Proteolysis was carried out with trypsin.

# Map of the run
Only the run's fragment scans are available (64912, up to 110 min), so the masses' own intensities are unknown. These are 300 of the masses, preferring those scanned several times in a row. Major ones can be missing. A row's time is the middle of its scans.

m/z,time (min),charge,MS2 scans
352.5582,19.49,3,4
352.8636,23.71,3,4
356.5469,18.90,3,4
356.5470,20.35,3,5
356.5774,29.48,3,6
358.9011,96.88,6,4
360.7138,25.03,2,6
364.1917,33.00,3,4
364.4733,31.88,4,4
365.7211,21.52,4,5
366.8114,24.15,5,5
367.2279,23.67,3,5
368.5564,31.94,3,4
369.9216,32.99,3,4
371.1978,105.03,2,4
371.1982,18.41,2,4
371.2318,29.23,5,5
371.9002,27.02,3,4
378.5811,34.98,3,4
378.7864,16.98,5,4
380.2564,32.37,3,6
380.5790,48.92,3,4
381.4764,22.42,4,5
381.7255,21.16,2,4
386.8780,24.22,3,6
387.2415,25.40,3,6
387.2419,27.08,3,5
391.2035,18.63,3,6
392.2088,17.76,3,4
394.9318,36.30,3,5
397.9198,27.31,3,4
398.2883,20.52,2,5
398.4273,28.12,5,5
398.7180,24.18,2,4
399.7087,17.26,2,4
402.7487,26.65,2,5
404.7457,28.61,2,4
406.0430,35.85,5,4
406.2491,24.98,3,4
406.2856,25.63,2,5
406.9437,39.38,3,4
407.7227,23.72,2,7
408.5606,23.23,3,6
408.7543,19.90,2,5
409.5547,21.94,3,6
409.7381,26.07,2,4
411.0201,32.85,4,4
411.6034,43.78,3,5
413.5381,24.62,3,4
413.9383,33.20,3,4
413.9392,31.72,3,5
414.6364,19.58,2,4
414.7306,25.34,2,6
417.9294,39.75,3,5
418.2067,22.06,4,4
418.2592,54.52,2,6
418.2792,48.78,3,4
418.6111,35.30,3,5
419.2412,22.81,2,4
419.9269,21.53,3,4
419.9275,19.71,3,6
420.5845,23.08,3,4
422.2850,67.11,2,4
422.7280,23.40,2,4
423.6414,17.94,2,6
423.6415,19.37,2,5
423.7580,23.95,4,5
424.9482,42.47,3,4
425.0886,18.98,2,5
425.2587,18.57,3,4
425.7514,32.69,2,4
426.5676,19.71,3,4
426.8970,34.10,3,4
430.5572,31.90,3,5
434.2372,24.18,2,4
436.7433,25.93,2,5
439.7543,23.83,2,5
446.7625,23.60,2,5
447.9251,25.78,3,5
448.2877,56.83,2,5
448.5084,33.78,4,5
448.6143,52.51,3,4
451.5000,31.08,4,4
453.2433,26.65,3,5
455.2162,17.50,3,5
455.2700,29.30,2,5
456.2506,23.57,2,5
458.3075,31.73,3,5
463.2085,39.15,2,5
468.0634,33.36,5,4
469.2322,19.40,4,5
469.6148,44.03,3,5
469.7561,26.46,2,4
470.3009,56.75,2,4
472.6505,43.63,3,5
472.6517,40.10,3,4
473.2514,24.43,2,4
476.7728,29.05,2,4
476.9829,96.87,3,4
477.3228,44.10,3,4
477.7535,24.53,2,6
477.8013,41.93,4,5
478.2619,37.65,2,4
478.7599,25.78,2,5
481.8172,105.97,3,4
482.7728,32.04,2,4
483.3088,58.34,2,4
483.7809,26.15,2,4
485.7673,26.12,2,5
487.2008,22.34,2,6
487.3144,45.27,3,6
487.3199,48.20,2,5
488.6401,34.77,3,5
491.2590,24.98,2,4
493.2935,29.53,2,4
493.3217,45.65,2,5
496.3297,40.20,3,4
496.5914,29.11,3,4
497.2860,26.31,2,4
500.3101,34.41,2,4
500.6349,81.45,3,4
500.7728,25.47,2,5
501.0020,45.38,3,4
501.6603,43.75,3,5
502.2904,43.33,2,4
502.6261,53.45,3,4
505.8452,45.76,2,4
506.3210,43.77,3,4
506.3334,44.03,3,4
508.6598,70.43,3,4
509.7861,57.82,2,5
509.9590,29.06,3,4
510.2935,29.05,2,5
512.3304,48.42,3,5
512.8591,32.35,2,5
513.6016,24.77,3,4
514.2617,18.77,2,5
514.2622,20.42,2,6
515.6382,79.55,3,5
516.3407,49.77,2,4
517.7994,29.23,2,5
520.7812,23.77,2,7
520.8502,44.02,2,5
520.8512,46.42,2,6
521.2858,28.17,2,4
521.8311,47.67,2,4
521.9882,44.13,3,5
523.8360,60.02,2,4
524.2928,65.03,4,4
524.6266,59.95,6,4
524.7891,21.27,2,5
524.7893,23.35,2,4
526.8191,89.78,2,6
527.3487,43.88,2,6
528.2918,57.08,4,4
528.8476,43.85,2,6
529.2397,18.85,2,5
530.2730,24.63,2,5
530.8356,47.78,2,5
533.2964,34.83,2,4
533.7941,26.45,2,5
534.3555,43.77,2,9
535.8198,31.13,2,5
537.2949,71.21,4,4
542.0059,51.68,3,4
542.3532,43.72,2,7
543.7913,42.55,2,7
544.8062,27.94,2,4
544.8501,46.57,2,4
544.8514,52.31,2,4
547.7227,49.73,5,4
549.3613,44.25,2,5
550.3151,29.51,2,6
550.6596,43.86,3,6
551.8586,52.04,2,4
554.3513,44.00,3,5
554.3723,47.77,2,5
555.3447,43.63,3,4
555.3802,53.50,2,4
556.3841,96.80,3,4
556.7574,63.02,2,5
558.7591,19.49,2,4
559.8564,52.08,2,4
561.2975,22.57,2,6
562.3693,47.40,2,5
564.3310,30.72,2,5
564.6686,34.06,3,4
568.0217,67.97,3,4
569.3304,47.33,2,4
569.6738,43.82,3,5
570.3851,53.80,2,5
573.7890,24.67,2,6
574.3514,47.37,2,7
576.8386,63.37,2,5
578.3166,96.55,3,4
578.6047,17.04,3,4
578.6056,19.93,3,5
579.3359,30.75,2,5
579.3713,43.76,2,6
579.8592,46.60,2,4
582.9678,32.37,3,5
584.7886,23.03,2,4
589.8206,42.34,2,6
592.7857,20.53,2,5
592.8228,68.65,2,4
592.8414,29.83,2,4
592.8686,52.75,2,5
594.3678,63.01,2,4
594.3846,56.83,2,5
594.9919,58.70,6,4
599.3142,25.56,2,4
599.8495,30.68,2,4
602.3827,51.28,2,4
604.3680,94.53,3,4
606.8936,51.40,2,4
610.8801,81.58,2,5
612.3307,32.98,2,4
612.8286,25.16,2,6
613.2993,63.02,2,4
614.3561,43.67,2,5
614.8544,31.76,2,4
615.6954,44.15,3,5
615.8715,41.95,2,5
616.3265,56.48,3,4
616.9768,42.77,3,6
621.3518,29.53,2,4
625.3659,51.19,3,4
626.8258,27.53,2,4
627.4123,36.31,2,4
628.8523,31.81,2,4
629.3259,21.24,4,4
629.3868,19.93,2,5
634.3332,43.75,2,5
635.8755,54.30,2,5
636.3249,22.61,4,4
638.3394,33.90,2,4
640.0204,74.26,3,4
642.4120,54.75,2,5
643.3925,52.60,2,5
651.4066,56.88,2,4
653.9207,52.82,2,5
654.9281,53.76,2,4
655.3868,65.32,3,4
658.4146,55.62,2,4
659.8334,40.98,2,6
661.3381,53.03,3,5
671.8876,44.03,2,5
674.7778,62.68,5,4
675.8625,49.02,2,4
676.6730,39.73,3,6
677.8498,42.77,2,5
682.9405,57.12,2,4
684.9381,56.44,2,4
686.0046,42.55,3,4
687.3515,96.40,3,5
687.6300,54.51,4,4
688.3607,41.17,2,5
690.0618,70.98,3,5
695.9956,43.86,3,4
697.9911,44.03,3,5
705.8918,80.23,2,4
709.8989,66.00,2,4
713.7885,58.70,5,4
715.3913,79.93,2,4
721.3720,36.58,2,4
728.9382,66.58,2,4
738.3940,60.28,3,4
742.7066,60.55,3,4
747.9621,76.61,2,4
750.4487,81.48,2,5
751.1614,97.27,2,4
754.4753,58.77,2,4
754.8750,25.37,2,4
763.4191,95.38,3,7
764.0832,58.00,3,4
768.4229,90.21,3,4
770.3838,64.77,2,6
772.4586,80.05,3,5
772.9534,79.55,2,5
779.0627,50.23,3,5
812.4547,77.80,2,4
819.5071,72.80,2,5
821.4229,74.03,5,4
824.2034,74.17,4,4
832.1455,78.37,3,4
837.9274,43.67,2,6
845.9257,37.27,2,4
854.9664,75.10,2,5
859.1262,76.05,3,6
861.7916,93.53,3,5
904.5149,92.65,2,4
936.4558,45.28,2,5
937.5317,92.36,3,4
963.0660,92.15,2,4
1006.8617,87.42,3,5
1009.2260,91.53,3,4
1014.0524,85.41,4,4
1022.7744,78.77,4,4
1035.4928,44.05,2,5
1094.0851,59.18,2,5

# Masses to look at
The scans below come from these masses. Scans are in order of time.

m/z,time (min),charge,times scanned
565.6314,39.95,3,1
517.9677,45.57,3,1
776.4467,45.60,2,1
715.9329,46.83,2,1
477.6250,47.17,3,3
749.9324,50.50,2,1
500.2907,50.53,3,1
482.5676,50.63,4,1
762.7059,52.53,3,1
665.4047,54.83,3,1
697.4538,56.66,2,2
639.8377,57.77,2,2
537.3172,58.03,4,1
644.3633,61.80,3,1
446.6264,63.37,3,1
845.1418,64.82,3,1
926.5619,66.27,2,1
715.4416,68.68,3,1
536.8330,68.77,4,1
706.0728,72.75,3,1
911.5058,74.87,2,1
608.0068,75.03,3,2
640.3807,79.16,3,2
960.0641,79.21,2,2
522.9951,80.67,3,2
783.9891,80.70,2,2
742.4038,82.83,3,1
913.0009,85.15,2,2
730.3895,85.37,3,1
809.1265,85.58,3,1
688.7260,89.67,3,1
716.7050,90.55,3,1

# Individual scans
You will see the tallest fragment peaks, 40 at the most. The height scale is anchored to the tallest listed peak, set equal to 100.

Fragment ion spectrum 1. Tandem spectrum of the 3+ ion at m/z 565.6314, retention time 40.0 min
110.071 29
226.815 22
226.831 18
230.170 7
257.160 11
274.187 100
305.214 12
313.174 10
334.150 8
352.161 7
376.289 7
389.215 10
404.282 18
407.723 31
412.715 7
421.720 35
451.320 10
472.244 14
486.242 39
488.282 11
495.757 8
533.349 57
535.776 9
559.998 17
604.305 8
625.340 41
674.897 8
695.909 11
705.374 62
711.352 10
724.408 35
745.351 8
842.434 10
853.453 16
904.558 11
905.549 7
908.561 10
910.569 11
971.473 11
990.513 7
Best match: (tmtpro)-VGEDHEVHVDVR 0.99
Fragment matches: y2 274.187 | b4 705.374 | y5 625.340 | b6^2+ 486.242 | b5^2+ 421.720 | y6 724.408 | imm. H 110.071 | b1 404.282 | y7 853.453 | tag ion 305.214 | y2-NH3 257.160 | b6 971.473 | y4 488.282 | b5 842.434 | y3 389.215 | b10^2+ 711.352 | y5^2+ 313.174 | b7^2+ 535.776 | b8^2+ 604.305 | y8^2+ 495.757 | internal HVD 352.161 | y8 990.513 | a1 376.289 | b5-H2O^2+ 412.715

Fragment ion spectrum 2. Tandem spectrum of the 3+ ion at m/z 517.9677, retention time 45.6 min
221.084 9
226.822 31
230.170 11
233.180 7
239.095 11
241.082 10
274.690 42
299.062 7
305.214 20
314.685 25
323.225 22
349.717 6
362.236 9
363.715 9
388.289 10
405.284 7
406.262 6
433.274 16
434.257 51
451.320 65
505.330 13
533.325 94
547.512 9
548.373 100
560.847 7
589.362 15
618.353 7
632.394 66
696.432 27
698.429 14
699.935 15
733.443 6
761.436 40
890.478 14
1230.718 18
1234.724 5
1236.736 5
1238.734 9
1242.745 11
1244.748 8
Best match: (tmtpro)-EVVEENPK(tmtpro) 0.99
Fragment matches: y2 548.373 | b2 533.325 | b3 632.394 | y1 451.320 | b1 434.257 | y2^2+ 274.690 | b4 761.436 | tag ion 305.214 | b5 890.478 | a2 505.330 | a4 733.443 | a1 406.262

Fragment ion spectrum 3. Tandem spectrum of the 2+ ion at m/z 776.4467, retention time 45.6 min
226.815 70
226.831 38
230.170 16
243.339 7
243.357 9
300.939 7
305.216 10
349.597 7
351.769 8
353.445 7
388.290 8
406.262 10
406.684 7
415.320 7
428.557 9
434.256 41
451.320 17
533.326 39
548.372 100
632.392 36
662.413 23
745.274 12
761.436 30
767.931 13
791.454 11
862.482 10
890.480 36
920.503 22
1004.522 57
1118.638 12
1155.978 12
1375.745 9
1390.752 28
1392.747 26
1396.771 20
Same neutral mass as scan 2, in a different charge state and at about the same time. Shared peaks include scan 2's b1, b2, b3, b4, b5, y1 and y2.
Best match: (tmtpro)-EVVEENPK(tmtpro) 0.99
Fragment matches: y2 548.372 | b6 1004.522 | b1 434.256 | b2 533.326 | b5 890.480 | b3 632.392 | b4 761.436 | y3 662.413 | y5 920.503 | y1 451.320 | precursor-NH3^2+ 767.931 | y7 1118.638 | y4 791.454 | a1 406.262 | tag ion 305.216 | a5 862.482

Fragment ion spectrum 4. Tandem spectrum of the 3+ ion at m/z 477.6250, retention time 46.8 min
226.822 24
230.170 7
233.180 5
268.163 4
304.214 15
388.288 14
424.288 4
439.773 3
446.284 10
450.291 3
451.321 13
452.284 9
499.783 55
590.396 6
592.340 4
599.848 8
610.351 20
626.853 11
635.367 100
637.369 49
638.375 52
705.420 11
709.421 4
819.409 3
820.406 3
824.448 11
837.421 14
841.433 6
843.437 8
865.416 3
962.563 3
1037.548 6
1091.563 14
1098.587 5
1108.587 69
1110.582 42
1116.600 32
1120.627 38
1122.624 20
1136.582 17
Best match: (tmtpro)-FTGVDRK(tmtpro) 0.90
Fragment matches: b3 610.351 | y2^2+ 304.214 | y1 451.321 | b5 824.448 | y3-NH3 705.420 | b1 452.284 | y2-NH3 590.396 | b4 709.421 | b3-H2O 592.340 | a1 424.288 | y5^2+ 439.773 | y6-NH3 962.563

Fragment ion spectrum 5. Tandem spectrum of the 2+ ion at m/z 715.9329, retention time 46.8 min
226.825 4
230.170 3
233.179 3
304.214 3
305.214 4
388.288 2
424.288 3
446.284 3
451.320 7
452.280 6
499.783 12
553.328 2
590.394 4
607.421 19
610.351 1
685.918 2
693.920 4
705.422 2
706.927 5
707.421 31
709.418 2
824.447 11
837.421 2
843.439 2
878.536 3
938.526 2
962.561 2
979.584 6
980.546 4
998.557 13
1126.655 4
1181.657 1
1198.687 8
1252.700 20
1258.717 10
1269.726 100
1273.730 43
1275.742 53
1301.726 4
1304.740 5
Same neutral mass as scan 4, at another charge and at about the same time. The peaks in common include that scan's b1, b3, b4, b5 and y1.
Best match: (tmtpro)-FTGVDRK(tmtpro) 0.99
Fragment matches: precursor-NH3^2+ 707.421 | y2 607.421 | b5 824.447 | y1 451.320 | y6 979.584 | b1 452.280 | precursor-H2O^2+ 706.927 | b6 980.546 | tag ion 305.214 | y2-NH3 590.394 | y5 878.536 | a1 424.288 | y3-NH3 705.422 | y6-NH3 962.561 | b2 553.328 | b4 709.418 | b3 610.351

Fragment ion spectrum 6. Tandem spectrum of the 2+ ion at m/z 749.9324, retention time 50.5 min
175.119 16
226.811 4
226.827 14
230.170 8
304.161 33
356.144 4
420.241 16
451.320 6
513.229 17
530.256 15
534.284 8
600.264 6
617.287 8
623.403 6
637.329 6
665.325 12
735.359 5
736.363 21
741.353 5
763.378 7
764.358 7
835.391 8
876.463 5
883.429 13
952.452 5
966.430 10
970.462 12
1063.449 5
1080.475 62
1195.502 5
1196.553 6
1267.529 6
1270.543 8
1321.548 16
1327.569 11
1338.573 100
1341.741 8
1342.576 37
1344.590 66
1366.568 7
Best match: (tmtpro)-AEEELTAK(tmtpro) 0.90
Fragment matches: b4 763.378 | y1 451.320 | y3 623.403 | b5 876.463
Probably co-isolated: (tmtpro)-DNMAFSPEER (2+), giving y1 175.119 | y2 304.161 | y4 530.256 | b2 534.284 | y5 617.287 | b3 665.325 | b4 736.363 | y6 764.358 | y7 835.391 | b5 883.429 | y8 966.430 | b6 970.462 | y9 1080.475 | b8 1196.553

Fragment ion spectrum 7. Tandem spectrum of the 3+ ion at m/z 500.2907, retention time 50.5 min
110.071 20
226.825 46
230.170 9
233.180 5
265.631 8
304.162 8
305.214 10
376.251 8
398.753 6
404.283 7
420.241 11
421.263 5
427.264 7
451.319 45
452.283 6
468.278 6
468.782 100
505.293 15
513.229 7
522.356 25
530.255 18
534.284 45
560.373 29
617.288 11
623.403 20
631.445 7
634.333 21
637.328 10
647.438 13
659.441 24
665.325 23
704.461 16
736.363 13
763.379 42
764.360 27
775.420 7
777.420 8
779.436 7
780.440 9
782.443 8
The same neutral mass as scan 6, at another charge and at about the same time. Recurring here: that scan's b4, y1 and y3.
Best match: (tmtpro)-AEEELTAK(tmtpro) 0.99
Fragment matches: y1 451.319 | b4 763.379 | y2 522.356 | b3 634.333 | y3 623.403 | b2 505.293 | tag ion 305.214 | b1 376.251
Probably co-isolated: (tmtpro)-DNMAFSPEER (3+), giving y2 304.162 | y4 530.255 | b2 534.284 | y5 617.288 | b3 665.325 | b4 736.363 | y6 764.360

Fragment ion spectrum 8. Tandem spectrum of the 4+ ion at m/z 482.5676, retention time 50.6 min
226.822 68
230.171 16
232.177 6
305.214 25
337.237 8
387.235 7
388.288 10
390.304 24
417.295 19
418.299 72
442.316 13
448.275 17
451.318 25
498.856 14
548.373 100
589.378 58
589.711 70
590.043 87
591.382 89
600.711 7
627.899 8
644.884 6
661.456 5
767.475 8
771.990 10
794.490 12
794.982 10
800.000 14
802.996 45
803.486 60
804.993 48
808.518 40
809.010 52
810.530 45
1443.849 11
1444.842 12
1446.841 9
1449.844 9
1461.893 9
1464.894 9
Best match: (tmtpro)-IVREEIK(tmtpro)K(tmtpro) 0.85
Fragment matches: b1 418.299 | y1 451.318 | tag ion 305.214 | a1 390.304 | y3^2+ 498.856 | y2^2+ 442.316 | y5^2+ 627.899 | b3^2+ 337.237

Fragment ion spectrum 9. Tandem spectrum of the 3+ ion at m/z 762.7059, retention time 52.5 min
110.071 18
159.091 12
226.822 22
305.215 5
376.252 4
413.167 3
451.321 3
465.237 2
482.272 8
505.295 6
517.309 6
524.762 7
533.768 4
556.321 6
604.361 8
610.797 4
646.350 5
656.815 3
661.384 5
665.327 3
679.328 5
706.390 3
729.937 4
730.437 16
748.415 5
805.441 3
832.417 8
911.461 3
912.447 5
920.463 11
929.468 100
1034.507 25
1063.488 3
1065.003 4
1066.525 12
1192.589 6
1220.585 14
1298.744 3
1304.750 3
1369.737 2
Best match: (tmtpro)-AEVGSGDNWHPGEELTQR 0.99
Fragment matches: y8 929.468 | b8 1034.507 | imm. H 110.071 | b9 1220.585 | imm. W 159.091 | y9 1066.525 | b7 920.463 | y7 832.417 | b3 604.361 | y9-H2O^2+ 524.762 | a9 1192.589 | y4 517.309 | b2 505.295 | y8-NH3 912.447 | tag ion 305.215 | b4 661.384 | y5 646.350 | b5 748.415 | b10^2+ 679.328 | y9^2+ 533.768 | b1 376.252 | internal PGEE 413.167 | y8-H2O 911.461 | b6 805.441 | y8^2+ 465.237

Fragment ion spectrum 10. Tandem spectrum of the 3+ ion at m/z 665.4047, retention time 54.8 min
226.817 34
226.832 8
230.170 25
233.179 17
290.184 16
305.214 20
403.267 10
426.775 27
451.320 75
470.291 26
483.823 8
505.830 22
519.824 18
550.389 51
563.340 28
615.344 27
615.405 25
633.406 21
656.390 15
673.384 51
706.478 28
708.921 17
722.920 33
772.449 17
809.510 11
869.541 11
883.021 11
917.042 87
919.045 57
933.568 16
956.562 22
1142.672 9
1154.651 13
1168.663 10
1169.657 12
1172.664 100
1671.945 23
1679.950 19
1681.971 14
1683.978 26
Best match: (tmtpro)-K(tmtpro)DSVSYGVVK(tmtpro) 0.99
Fragment matches: y1 451.320 | b7^2+ 673.384 | y2 550.389 | b8^2+ 722.920 | y4 706.478 | b5^2+ 563.340 | b2^2+ 426.775 | b3^2+ 470.291 | tag ion 305.214 | b4^2+ 519.824 | b9^2+ 772.449 | y5 869.541 | y8 1142.672

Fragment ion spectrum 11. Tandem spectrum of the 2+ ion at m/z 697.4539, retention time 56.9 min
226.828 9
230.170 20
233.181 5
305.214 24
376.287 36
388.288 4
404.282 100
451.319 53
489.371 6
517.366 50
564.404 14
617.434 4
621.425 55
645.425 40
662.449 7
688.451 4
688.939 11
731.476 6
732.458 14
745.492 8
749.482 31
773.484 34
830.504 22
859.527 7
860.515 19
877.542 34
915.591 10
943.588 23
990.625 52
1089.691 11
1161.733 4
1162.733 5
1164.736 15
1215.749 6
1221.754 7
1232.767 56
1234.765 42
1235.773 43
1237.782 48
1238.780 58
Best match: (tmtpro)-VIQQGLK(tmtpro) 0.99
Fragment matches: b1 404.282 | y3 621.425 | y1 451.319 | y6 990.625 | b2 517.366 | b3 645.425 | a1 376.287 | b4 773.484 | y5 877.542 | y4 749.482 | tag ion 305.214 | b6 943.588 | b5 830.504 | y5-NH3 860.515 | y4-NH3 732.458 | y2 564.404 | precursor-NH3^2+ 688.939 | a6 915.591 | a4 745.492 | y4-H2O 731.476 | a2 489.371 | precursor-H2O^2+ 688.451 | a3 617.434

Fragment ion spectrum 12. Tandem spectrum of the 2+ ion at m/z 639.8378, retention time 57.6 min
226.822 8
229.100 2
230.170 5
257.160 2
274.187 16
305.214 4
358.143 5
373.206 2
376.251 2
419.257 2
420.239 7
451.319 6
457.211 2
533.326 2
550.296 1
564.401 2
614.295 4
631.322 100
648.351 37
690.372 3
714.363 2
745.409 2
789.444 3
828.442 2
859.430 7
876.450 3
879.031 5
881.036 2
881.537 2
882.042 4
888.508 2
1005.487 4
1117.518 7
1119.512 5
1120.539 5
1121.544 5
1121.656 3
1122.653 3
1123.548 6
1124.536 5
Best match: (tmtpro)-DIDPMEVR 0.99
Fragment matches: y5 631.322 | b3 648.351 | y2 274.187 | y7 859.430 | b1 420.239 | internal PME 358.143 | y5-NH3 614.295 | b6 1005.487 | tag ion 305.214 | b5 876.450 | b2 533.326 | internal IDPM 457.211 | b4 745.409 | y2-NH3 257.160 | internal PM 229.100

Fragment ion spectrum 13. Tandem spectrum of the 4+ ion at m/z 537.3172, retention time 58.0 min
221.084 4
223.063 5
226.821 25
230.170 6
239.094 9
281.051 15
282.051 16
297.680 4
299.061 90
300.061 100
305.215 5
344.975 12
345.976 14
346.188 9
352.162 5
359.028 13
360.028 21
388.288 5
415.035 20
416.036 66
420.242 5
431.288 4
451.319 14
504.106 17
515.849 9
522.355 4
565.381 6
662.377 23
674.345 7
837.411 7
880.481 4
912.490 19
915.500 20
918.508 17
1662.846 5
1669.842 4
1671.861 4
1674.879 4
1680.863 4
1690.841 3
Best match: (tmtpro)-DRDYYVFK(tmtpro)K(tmtpro) 0.90
Fragment matches: y1 451.319 | b3^2+ 346.188 | y3^2+ 515.849 | b4-NH3 837.411 | b3-NH3 674.345 | y4^2+ 565.381 | tag ion 305.215 | b1 420.242

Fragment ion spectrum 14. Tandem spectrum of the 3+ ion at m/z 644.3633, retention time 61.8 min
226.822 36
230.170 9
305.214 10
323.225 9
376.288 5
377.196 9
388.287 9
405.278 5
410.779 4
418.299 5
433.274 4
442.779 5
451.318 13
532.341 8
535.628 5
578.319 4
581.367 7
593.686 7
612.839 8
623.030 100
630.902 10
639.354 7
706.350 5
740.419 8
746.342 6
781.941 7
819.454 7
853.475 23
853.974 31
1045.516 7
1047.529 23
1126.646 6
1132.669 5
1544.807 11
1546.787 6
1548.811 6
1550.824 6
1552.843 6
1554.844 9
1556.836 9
Best match: (tmtpro)-M(ox)K(tmtpro)PMIVTEMAR 0.90
Fragment matches: precursor-CH4SO^3+ 623.030 | y9 1047.529 | tag ion 305.214 | y3 377.196 | y10^2+ 740.419 | b2^2+ 442.779 | y6 706.350

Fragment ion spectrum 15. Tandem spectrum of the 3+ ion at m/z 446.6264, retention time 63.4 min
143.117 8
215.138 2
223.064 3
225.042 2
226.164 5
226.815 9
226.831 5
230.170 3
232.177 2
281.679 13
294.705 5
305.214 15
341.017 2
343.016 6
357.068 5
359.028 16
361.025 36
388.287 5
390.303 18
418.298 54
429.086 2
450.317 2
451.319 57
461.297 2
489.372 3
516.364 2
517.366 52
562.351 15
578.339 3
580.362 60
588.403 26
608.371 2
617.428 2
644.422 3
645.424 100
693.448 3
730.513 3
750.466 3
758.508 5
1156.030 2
Best match: (tmtpro)-IVAGIEK(tmtpro) 0.55; else (tmtpro)-LVAGLEK(tmtpro) 0.30; else (tmtpro)-IVAGLEK(tmtpro) 0.15
Fragment matches under the best match: b4 645.424 | y2 580.362 | y1 451.319 | b1 418.298 | b2 517.366 | b3 588.403 | a1 390.303 | y2-H2O 562.351 | tag ion 305.214 | y2-H2O^2+ 281.679 | b5 758.508 | y1^2+ 226.164 | a2 489.372 | a5 730.513 | y4 750.466 | y3 693.448 | a4 617.428

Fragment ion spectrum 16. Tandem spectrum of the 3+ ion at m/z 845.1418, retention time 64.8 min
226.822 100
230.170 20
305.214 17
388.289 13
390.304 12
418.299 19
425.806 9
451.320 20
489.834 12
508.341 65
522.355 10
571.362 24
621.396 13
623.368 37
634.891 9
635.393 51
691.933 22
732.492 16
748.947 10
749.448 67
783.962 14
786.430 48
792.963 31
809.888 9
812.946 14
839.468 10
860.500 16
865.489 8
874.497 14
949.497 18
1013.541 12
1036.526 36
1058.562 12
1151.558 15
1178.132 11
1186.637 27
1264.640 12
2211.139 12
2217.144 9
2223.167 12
Best match: (tmtpro)-IK(tmtpro)QYQLDSYYDGK(tmtpro) 0.99
Fragment matches: b7^2+ 749.448 | y2 508.341 | b5^2+ 635.393 | y4 786.430 | y3 623.368 | y6 1036.526 | b8^2+ 792.963 | b4^2+ 571.362 | b6^2+ 691.933 | y1 451.320 | b1 418.299 | y5 949.497 | tag ion 305.214 | y7 1151.558 | b8-H2O^2+ 783.962 | b9^2+ 874.497 | a1 390.304 | y8 1264.640 | b11^2+ 1013.541 | y12^2+ 1058.562 | b3^2+ 489.834 | precursor-NH3^3+ 839.468 | b2^2+ 425.806 | b9-H2O^2+ 865.489

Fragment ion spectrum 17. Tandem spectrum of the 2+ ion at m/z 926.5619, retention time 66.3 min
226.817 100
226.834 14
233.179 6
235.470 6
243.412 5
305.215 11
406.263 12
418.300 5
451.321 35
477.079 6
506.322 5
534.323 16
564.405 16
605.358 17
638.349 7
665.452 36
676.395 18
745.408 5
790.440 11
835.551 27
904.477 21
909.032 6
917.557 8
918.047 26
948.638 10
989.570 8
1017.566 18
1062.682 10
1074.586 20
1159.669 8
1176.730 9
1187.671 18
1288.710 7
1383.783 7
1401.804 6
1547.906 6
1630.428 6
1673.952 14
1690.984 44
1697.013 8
Best match: (tmtpro)-TQAANNLGITIK(tmtpro) 0.99
Fragment matches: y3 665.452 | y1 451.321 | y5 835.551 | precursor-NH3^2+ 918.047 | b6 904.477 | b8 1074.586 | b4 676.395 | b9 1187.671 | b7 1017.566 | b3 605.358 | b2 534.323 | y2 564.405 | b1 406.263 | b5 790.440 | tag ion 305.215 | y6 948.638 | y7 1062.682 | y8 1176.730 | a9 1159.669 | precursor-H2O^2+ 917.557 | a7 989.570 | b10 1288.710 | b11-H2O 1383.783 | b11 1401.804 | a2 506.322

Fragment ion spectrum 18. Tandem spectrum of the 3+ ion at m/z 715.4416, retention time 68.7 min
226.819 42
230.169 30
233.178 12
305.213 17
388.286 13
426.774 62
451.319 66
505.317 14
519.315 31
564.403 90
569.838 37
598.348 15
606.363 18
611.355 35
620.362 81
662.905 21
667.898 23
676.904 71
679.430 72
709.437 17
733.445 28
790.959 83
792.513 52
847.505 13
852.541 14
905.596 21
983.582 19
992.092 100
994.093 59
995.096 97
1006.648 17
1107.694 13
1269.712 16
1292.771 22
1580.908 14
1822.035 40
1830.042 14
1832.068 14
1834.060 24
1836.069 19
Best match: (tmtpro)-K(tmtpro)DGQTTLLDLK(tmtpro) 0.99
Fragment matches: y2 564.403 | b9^2+ 790.959 | b6^2+ 620.362 | y3 679.430 | b7^2+ 676.904 | y1 451.319 | b2^2+ 426.774 | y4 792.513 | b5^2+ 569.838 | b6-H2O^2+ 611.355 | b4^2+ 519.315 | b8^2+ 733.445 | b7-H2O^2+ 667.898 | y9 1292.771 | y5 905.596 | tag ion 305.213 | y6 1006.648 | precursor-H2O^3+ 709.437 | b9 1580.908 | b2 852.541 | y7 1107.694 | b10^2+ 847.505

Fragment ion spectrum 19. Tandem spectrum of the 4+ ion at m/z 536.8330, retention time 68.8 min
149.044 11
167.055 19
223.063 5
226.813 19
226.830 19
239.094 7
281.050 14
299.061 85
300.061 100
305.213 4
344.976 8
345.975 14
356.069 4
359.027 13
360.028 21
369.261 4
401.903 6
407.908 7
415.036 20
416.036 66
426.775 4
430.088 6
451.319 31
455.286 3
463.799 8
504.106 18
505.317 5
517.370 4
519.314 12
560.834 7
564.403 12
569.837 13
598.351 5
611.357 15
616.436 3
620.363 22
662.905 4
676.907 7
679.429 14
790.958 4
The same neutral mass as scan 18, at another charge and at about the same time. Shared peaks include scan 18's b4^2+, b5^2+, b6^2+, b7^2+, b9^2+, y1, y2 and y3.
Best match: (tmtpro)-K(tmtpro)DGQTTLLDLK(tmtpro) 0.99
Fragment matches: y1 451.319 | b6^2+ 620.363 | b6-H2O^2+ 611.357 | y3 679.429 | b5^2+ 569.837 | b4^2+ 519.314 | y2 564.403 | b5-H2O^2+ 560.834 | b7^2+ 676.907 | b2^2+ 426.775 | tag ion 305.213 | b9^2+ 790.958 | b1^2+ 369.261 | b3^2+ 455.286

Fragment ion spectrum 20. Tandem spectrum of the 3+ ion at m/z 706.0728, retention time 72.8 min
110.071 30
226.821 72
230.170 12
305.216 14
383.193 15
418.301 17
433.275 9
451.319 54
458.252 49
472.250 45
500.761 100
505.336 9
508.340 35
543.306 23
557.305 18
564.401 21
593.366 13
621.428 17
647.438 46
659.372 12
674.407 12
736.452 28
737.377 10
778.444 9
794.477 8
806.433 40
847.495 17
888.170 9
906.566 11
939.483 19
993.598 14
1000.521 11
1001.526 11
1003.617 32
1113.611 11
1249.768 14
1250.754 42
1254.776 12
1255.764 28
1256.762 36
Best match: (tmtpro)-Q(-nh3)ATAFHGIPAVDLGK(tmtpro) 0.25
Fragment matches: b7^2+ 500.761 | y1 451.319 | b6^2+ 472.250 | b5 806.433 | y2 508.340 | y7 1003.617 | imm. H 110.071 | y4 736.452 | b8^2+ 557.305 | y3 621.428 | internal PAVD 383.193 | tag ion 305.216 | b4 659.372 | y6 906.566 | b8 1113.611 | b7 M+1 1001.526 | b7 1000.521 | a5 778.444

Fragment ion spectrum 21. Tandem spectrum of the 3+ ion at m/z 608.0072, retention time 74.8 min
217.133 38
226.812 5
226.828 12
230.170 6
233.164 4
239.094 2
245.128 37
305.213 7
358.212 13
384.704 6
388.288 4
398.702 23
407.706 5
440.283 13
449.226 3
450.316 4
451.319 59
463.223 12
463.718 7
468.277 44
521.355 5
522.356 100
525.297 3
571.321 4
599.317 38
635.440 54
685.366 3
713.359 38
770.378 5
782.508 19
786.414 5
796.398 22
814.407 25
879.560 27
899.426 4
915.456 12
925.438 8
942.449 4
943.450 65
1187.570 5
Best match: (tmtpro)-YMNTEPFLAK(tmtpro) 0.99
Fragment matches: y2 522.356 | b5 943.450 | y1 451.319 | y3 635.440 | b1 468.277 | b2 599.317 | b3 713.359 | internal PF-CO 217.133 | internal PF 245.128 | y5 879.560 | b4 814.407 | b4-H2O 796.398 | y4 782.508 | y5^2+ 440.283 | internal PFL 358.212 | a5 915.456 | b5-H2O 925.438 | tag ion 305.213 | b7 1187.570 | a4 786.414 | a2 571.321 | a3 685.366

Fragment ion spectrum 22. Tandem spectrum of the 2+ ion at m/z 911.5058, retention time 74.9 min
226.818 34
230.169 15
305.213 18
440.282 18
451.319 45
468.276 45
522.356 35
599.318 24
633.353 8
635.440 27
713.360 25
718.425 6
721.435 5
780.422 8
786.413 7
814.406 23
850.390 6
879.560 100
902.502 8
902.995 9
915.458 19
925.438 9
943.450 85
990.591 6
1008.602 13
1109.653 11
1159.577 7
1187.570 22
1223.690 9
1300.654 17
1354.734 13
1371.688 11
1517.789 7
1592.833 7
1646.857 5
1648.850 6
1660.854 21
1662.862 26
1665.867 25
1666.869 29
The same neutral mass as scan 21, in a different charge state and at about the same time. The peaks in common include that scan's b4, b5, b7, y1, y2, y3, y5 and y5^2+.
Best match: (tmtpro)-YMNTEPFLAK(tmtpro) 0.99
Fragment matches: y5 879.560 | b5 943.450 | b1 468.276 | y1 451.319 | y2 522.356 | y3 635.440 | b3 713.360 | b2 599.318 | b4 814.406 | b7 1187.570 | a5 915.458 | y5^2+ 440.282 | tag ion 305.213 | b8 1300.654 | y6 1008.602 | y9 1354.734 | b9 1371.688 | y7 1109.653 | precursor-NH3^2+ 902.995 | y8 1223.690 | b5-H2O 925.438 | precursor-H2O^2+ 902.502 | a4 786.413 | a7 1159.577 | y6-H2O 990.591

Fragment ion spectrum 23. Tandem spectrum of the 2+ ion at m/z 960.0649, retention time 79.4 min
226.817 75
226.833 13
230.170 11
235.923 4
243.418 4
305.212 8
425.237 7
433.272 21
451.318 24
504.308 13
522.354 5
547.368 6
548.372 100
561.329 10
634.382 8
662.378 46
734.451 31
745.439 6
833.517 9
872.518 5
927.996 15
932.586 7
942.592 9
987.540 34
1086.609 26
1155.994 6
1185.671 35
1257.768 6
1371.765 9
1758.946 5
Best match: (tmtpro)-QAGTPIDVVWPK(tmtpro) 0.99
Fragment matches: y2 548.372 | b4 662.378 | b9 1185.671 | b7 987.540 | y3 734.451 | b8 1086.609 | y1 451.318 | b1 433.272 | b2 504.308 | b3 561.329 | y4 833.517 | b10 1371.765 | tag ion 305.212 | a4 634.382 | internal PIDV 425.237 | y5 932.586 | b6 872.518

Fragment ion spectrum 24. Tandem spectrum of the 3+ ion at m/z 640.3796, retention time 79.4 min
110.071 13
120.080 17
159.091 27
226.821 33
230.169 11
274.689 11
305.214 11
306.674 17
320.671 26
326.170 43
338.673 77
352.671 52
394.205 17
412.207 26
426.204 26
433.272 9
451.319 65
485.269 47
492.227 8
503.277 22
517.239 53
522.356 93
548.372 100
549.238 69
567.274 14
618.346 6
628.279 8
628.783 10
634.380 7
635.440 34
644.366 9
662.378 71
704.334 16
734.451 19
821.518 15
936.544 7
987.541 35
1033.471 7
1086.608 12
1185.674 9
The same neutral mass as scan 23, in a different charge state and at about the same time. Recurring here: scan 23's b1, b4, b7, b8, b9, y1, y2 and y3.
Best match: (tmtpro)-QAGTPIDVVWPK(tmtpro) 0.99
Fragment matches: y2 548.372 | b4 662.378 | y1 451.319 | internal PID 326.170 | b7 987.541 | imm. W 159.091 | y3 734.451 | b8 1086.608 | y2^2+ 274.689 | tag ion 305.214 | b1 433.272 | b9 1185.674 | b4-H2O 644.366 | precursor-H2O^3+ 634.380
Probably co-isolated: (tmtpro)-M(ox)DHFMDWLAK(tmtpro) (3+), giving y2 522.356 | b2 567.274 | y3 635.440 | b3 704.334 | y4 821.518 | y5 936.544

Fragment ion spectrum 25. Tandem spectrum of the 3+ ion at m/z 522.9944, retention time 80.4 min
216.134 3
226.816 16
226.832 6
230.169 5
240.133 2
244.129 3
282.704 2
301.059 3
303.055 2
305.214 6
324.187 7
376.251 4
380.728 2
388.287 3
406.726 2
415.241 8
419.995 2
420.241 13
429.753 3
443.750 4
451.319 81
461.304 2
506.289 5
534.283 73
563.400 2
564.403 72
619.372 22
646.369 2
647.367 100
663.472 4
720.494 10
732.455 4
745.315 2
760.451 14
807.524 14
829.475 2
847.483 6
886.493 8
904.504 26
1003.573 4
Best match: (tmtpro)-DNLLSGVLK(tmtpro) 0.99
Fragment matches: b3 647.367 | y1 451.319 | b2 534.283 | y2 564.403 | b6 904.504 | a3 619.372 | b4 760.451 | y5 807.524 | b1 420.241 | y4 720.494 | b6-H2O 886.493 | tag ion 305.214 | b5 847.483 | a2 506.289 | b7 1003.573 | y3 663.472 | a4 732.455 | internal SGV 244.129 | y2^2+ 282.704 | b5-H2O 829.475

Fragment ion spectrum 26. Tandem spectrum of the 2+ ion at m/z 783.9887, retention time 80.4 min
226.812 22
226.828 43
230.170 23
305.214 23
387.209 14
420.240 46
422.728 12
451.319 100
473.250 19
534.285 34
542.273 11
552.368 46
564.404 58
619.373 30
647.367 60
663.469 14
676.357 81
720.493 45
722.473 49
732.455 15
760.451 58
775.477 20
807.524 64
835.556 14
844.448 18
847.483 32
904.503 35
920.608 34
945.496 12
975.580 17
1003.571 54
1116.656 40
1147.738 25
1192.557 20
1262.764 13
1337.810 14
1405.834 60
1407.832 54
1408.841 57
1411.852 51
Same neutral mass as scan 25, at another charge and at about the same time. The peaks in common include scan 25's b5, b6, b7, y1, y2, y3, y4 and y5.
Best match: (tmtpro)-DNLLSGVLK(tmtpro) 0.99
Fragment matches: y1 451.319 | y5 807.524 | b3 647.367 | b4 760.451 | y2 564.404 | b7 1003.571 | b1 420.240 | y4 720.493 | b8 1116.656 | b6 904.503 | b2 534.285 | y6 920.608 | b5 847.483 | a3 619.373 | y8 1147.738 | tag ion 305.214 | precursor-NH3^2+ 775.477 | a7 975.580 | a4 732.455 | y3 663.469
Probably co-isolated: (tmtpro)-EGGQPATC(cam)SPLLLGITK(tmtpro) (3+), giving y2 552.368 | b4 676.357 | y4 722.473 | y5 835.556 | b6 844.448 | b7 945.496 | b9 1192.557 | y10 1405.834

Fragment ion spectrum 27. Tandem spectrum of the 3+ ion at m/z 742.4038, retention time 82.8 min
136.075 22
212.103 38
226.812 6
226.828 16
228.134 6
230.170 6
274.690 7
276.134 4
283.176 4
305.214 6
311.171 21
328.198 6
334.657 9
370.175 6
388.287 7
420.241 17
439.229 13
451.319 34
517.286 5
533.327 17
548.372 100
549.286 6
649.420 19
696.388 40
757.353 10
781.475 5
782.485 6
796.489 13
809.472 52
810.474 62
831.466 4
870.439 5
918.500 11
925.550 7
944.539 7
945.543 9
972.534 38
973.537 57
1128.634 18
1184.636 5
Best match: (tmtpro)-M(ox)M(ox)SALNLPLSGIQSTLGR 0.90
Fragment matches: y11 1128.634 | y9 918.500 | b4 757.353 | y3-NH3 328.198 | tag ion 305.214 | b5 870.439 | y8 831.466

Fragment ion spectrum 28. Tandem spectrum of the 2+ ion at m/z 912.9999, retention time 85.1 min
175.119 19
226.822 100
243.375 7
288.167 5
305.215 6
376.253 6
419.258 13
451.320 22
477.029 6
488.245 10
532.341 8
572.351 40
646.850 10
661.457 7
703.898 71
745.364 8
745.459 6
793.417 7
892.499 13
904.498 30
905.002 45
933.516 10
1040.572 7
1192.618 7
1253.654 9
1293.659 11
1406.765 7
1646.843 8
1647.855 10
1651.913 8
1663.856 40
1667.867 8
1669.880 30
Best match: (tmtpro)-NLTC(cam)VFVDNGLLR 0.99
Fragment matches: precursor-NH3^2+ M+1 905.002 | y5 572.351 | precursor-NH3^2+ 904.498 | y1 175.119 | b5 892.499 | b1 419.258 | y11 1293.659 | y8 933.516 | b8 1253.654 | b2 532.341 | y10 1192.618 | b4 793.417 | y12 1406.765 | tag ion 305.215

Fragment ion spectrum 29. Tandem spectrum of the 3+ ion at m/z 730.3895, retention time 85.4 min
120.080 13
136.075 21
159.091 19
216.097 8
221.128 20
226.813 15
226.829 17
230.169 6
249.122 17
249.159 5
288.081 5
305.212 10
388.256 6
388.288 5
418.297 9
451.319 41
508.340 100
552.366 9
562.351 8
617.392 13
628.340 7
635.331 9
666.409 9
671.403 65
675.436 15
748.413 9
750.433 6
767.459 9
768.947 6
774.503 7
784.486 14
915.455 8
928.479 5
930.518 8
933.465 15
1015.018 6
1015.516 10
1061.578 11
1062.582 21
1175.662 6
Best match: TFLDQTGGLWASGALYGK(tmtpro) 0.90
Fragment matches: y2 508.340 | y3 671.403 | y1 451.319 | imm. Y 136.075 | a2 221.128 | imm. W 159.091 | b2 249.122 | b9 933.465 | y4 784.486 | imm. F 120.080 | tag ion 305.212 | y4-NH3 767.459 | internal TGG 216.097 | b9-H2O 915.455

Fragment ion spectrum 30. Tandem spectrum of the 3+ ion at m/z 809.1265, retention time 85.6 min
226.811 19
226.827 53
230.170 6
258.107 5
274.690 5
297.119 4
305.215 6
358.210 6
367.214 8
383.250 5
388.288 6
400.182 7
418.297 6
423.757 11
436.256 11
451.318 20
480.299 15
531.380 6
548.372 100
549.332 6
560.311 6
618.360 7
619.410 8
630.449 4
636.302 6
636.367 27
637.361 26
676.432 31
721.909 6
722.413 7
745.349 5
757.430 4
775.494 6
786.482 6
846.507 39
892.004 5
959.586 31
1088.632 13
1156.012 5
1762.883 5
Best match: (tmtpro)-MISPLIEQGVDYVGAPK(tmtpro) 0.99
Fragment matches: y2 548.372 | b5 846.507 | y4 676.432 | b6 959.586 | b3 636.367 | y1 451.318 | b7 1088.632 | b1 436.256 | y3 619.410 | internal QGVD 400.182 | b3-H2O 618.360 | b2 549.332 | tag ion 305.215 | y5 775.494 | y2^2+ 274.690 | internal EQ 258.107

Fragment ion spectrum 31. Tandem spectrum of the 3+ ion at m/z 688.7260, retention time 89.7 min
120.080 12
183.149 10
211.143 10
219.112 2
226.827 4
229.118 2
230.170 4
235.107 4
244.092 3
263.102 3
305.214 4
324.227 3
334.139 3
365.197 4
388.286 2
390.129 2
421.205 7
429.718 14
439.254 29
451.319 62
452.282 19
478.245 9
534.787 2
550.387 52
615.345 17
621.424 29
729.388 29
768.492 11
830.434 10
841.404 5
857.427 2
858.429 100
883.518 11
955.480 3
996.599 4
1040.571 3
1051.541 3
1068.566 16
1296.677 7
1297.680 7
Best match: (tmtpro)-FYNEPLLDFAVK(tmtpro) 0.99
Fragment matches: b4 858.429 | y1 451.319 | y2 550.387 | internal PLLD 439.254 | b3 729.388 | y3 621.424 | b1 452.282 | b2 615.345 | b6 1068.566 | imm. F 120.080 | y5 883.518 | y4 768.492 | internal PL 211.143 | a4 830.434 | internal PL-CO 183.149 | b8 M+1 1297.680 | b8 1296.677 | b4-NH3 841.404 | tag ion 305.214 | y6 996.599 | internal DF-CO 235.107 | b5 955.480 | internal PLL 324.227 | internal DF 263.102 | internal NE 244.092 | a6 1040.571 | b6-NH3 1051.541 | internal DFA 334.139 | internal FA 219.112 | internal LD 229.118

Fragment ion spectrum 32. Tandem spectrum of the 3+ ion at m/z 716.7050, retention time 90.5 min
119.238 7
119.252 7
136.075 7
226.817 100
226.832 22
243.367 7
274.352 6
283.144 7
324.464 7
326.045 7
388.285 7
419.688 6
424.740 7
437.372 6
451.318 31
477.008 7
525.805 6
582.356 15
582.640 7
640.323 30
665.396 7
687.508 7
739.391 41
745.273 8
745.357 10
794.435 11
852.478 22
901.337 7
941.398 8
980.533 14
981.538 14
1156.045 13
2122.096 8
Best match: (tmtpro)-GYDVLQYFEM(ox)MK(tmtpro) 0.98
Fragment matches: b4 739.391 | y1 451.318 | b3 640.323 | b5 852.478 | y2 582.356 | b6 M+1 981.538 | b6 980.533 | y4-CH4SO 794.435 | imm. Y 136.075 | y3-CH4SO 665.396

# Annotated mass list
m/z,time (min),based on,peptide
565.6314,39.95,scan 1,(tmtpro)-VGEDHEVHVDVR
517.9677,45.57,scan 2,(tmtpro)-EVVEENPK(tmtpro)
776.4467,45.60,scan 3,(tmtpro)-EVVEENPK(tmtpro)
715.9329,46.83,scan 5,(tmtpro)-FTGVDRK(tmtpro)
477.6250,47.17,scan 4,(tmtpro)-FTGVDRK(tmtpro)
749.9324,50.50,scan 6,(tmtpro)-AEEELTAK(tmtpro)
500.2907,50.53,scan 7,(tmtpro)-AEEELTAK(tmtpro)
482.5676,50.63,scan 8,(tmtpro)-IVREEIK(tmtpro)K(tmtpro)
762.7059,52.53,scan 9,(tmtpro)-AEVGSGDNWHPGEELTQR
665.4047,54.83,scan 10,(tmtpro)-K(tmtpro)DSVSYGVVK(tmtpro)
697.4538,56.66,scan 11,(tmtpro)-VIQQGLK(tmtpro)
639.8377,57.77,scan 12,(tmtpro)-DIDPMEVR
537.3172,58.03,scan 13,(tmtpro)-DRDYYVFK(tmtpro)K(tmtpro)
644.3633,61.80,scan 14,(tmtpro)-M(ox)K(tmtpro)PMIVTEMAR
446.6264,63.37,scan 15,(tmtpro)-IVAGIEK(tmtpro) (I or L uncertain)
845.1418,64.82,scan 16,(tmtpro)-IK(tmtpro)QYQLDSYYDGK(tmtpro)
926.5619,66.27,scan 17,(tmtpro)-TQAANNLGITIK(tmtpro)
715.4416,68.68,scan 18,(tmtpro)-K(tmtpro)DGQTTLLDLK(tmtpro)
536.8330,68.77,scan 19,(tmtpro)-K(tmtpro)DGQTTLLDLK(tmtpro)
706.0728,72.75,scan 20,(tmtpro)-Q(-nh3)ATAFHGIPAVDLGK(tmtpro) (only a guess)
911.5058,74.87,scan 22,(tmtpro)-YMNTEPFLAK(tmtpro)
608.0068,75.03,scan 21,(tmtpro)-YMNTEPFLAK(tmtpro)
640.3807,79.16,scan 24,(tmtpro)-QAGTPIDVVWPK(tmtpro)
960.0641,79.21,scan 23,(tmtpro)-QAGTPIDVVWPK(tmtpro)
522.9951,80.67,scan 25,(tmtpro)-DNLLSGVLK(tmtpro)
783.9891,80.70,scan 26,(tmtpro)-DNLLSGVLK(tmtpro)
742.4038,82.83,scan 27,(tmtpro)-M(ox)M(ox)SALNLPLSGIQSTLGR
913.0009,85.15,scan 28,(tmtpro)-NLTC(cam)VFVDNGLLR
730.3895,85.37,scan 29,TFLDQTGGLWASGALYGK(tmtpro)
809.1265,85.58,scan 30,(tmtpro)-MISPLIEQGVDYVGAPK(tmtpro)
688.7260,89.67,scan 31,(tmtpro)-FYNEPLLDFAVK(tmtpro)
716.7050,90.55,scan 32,(tmtpro)-GYDVLQYFEM(ox)MK(tmtpro)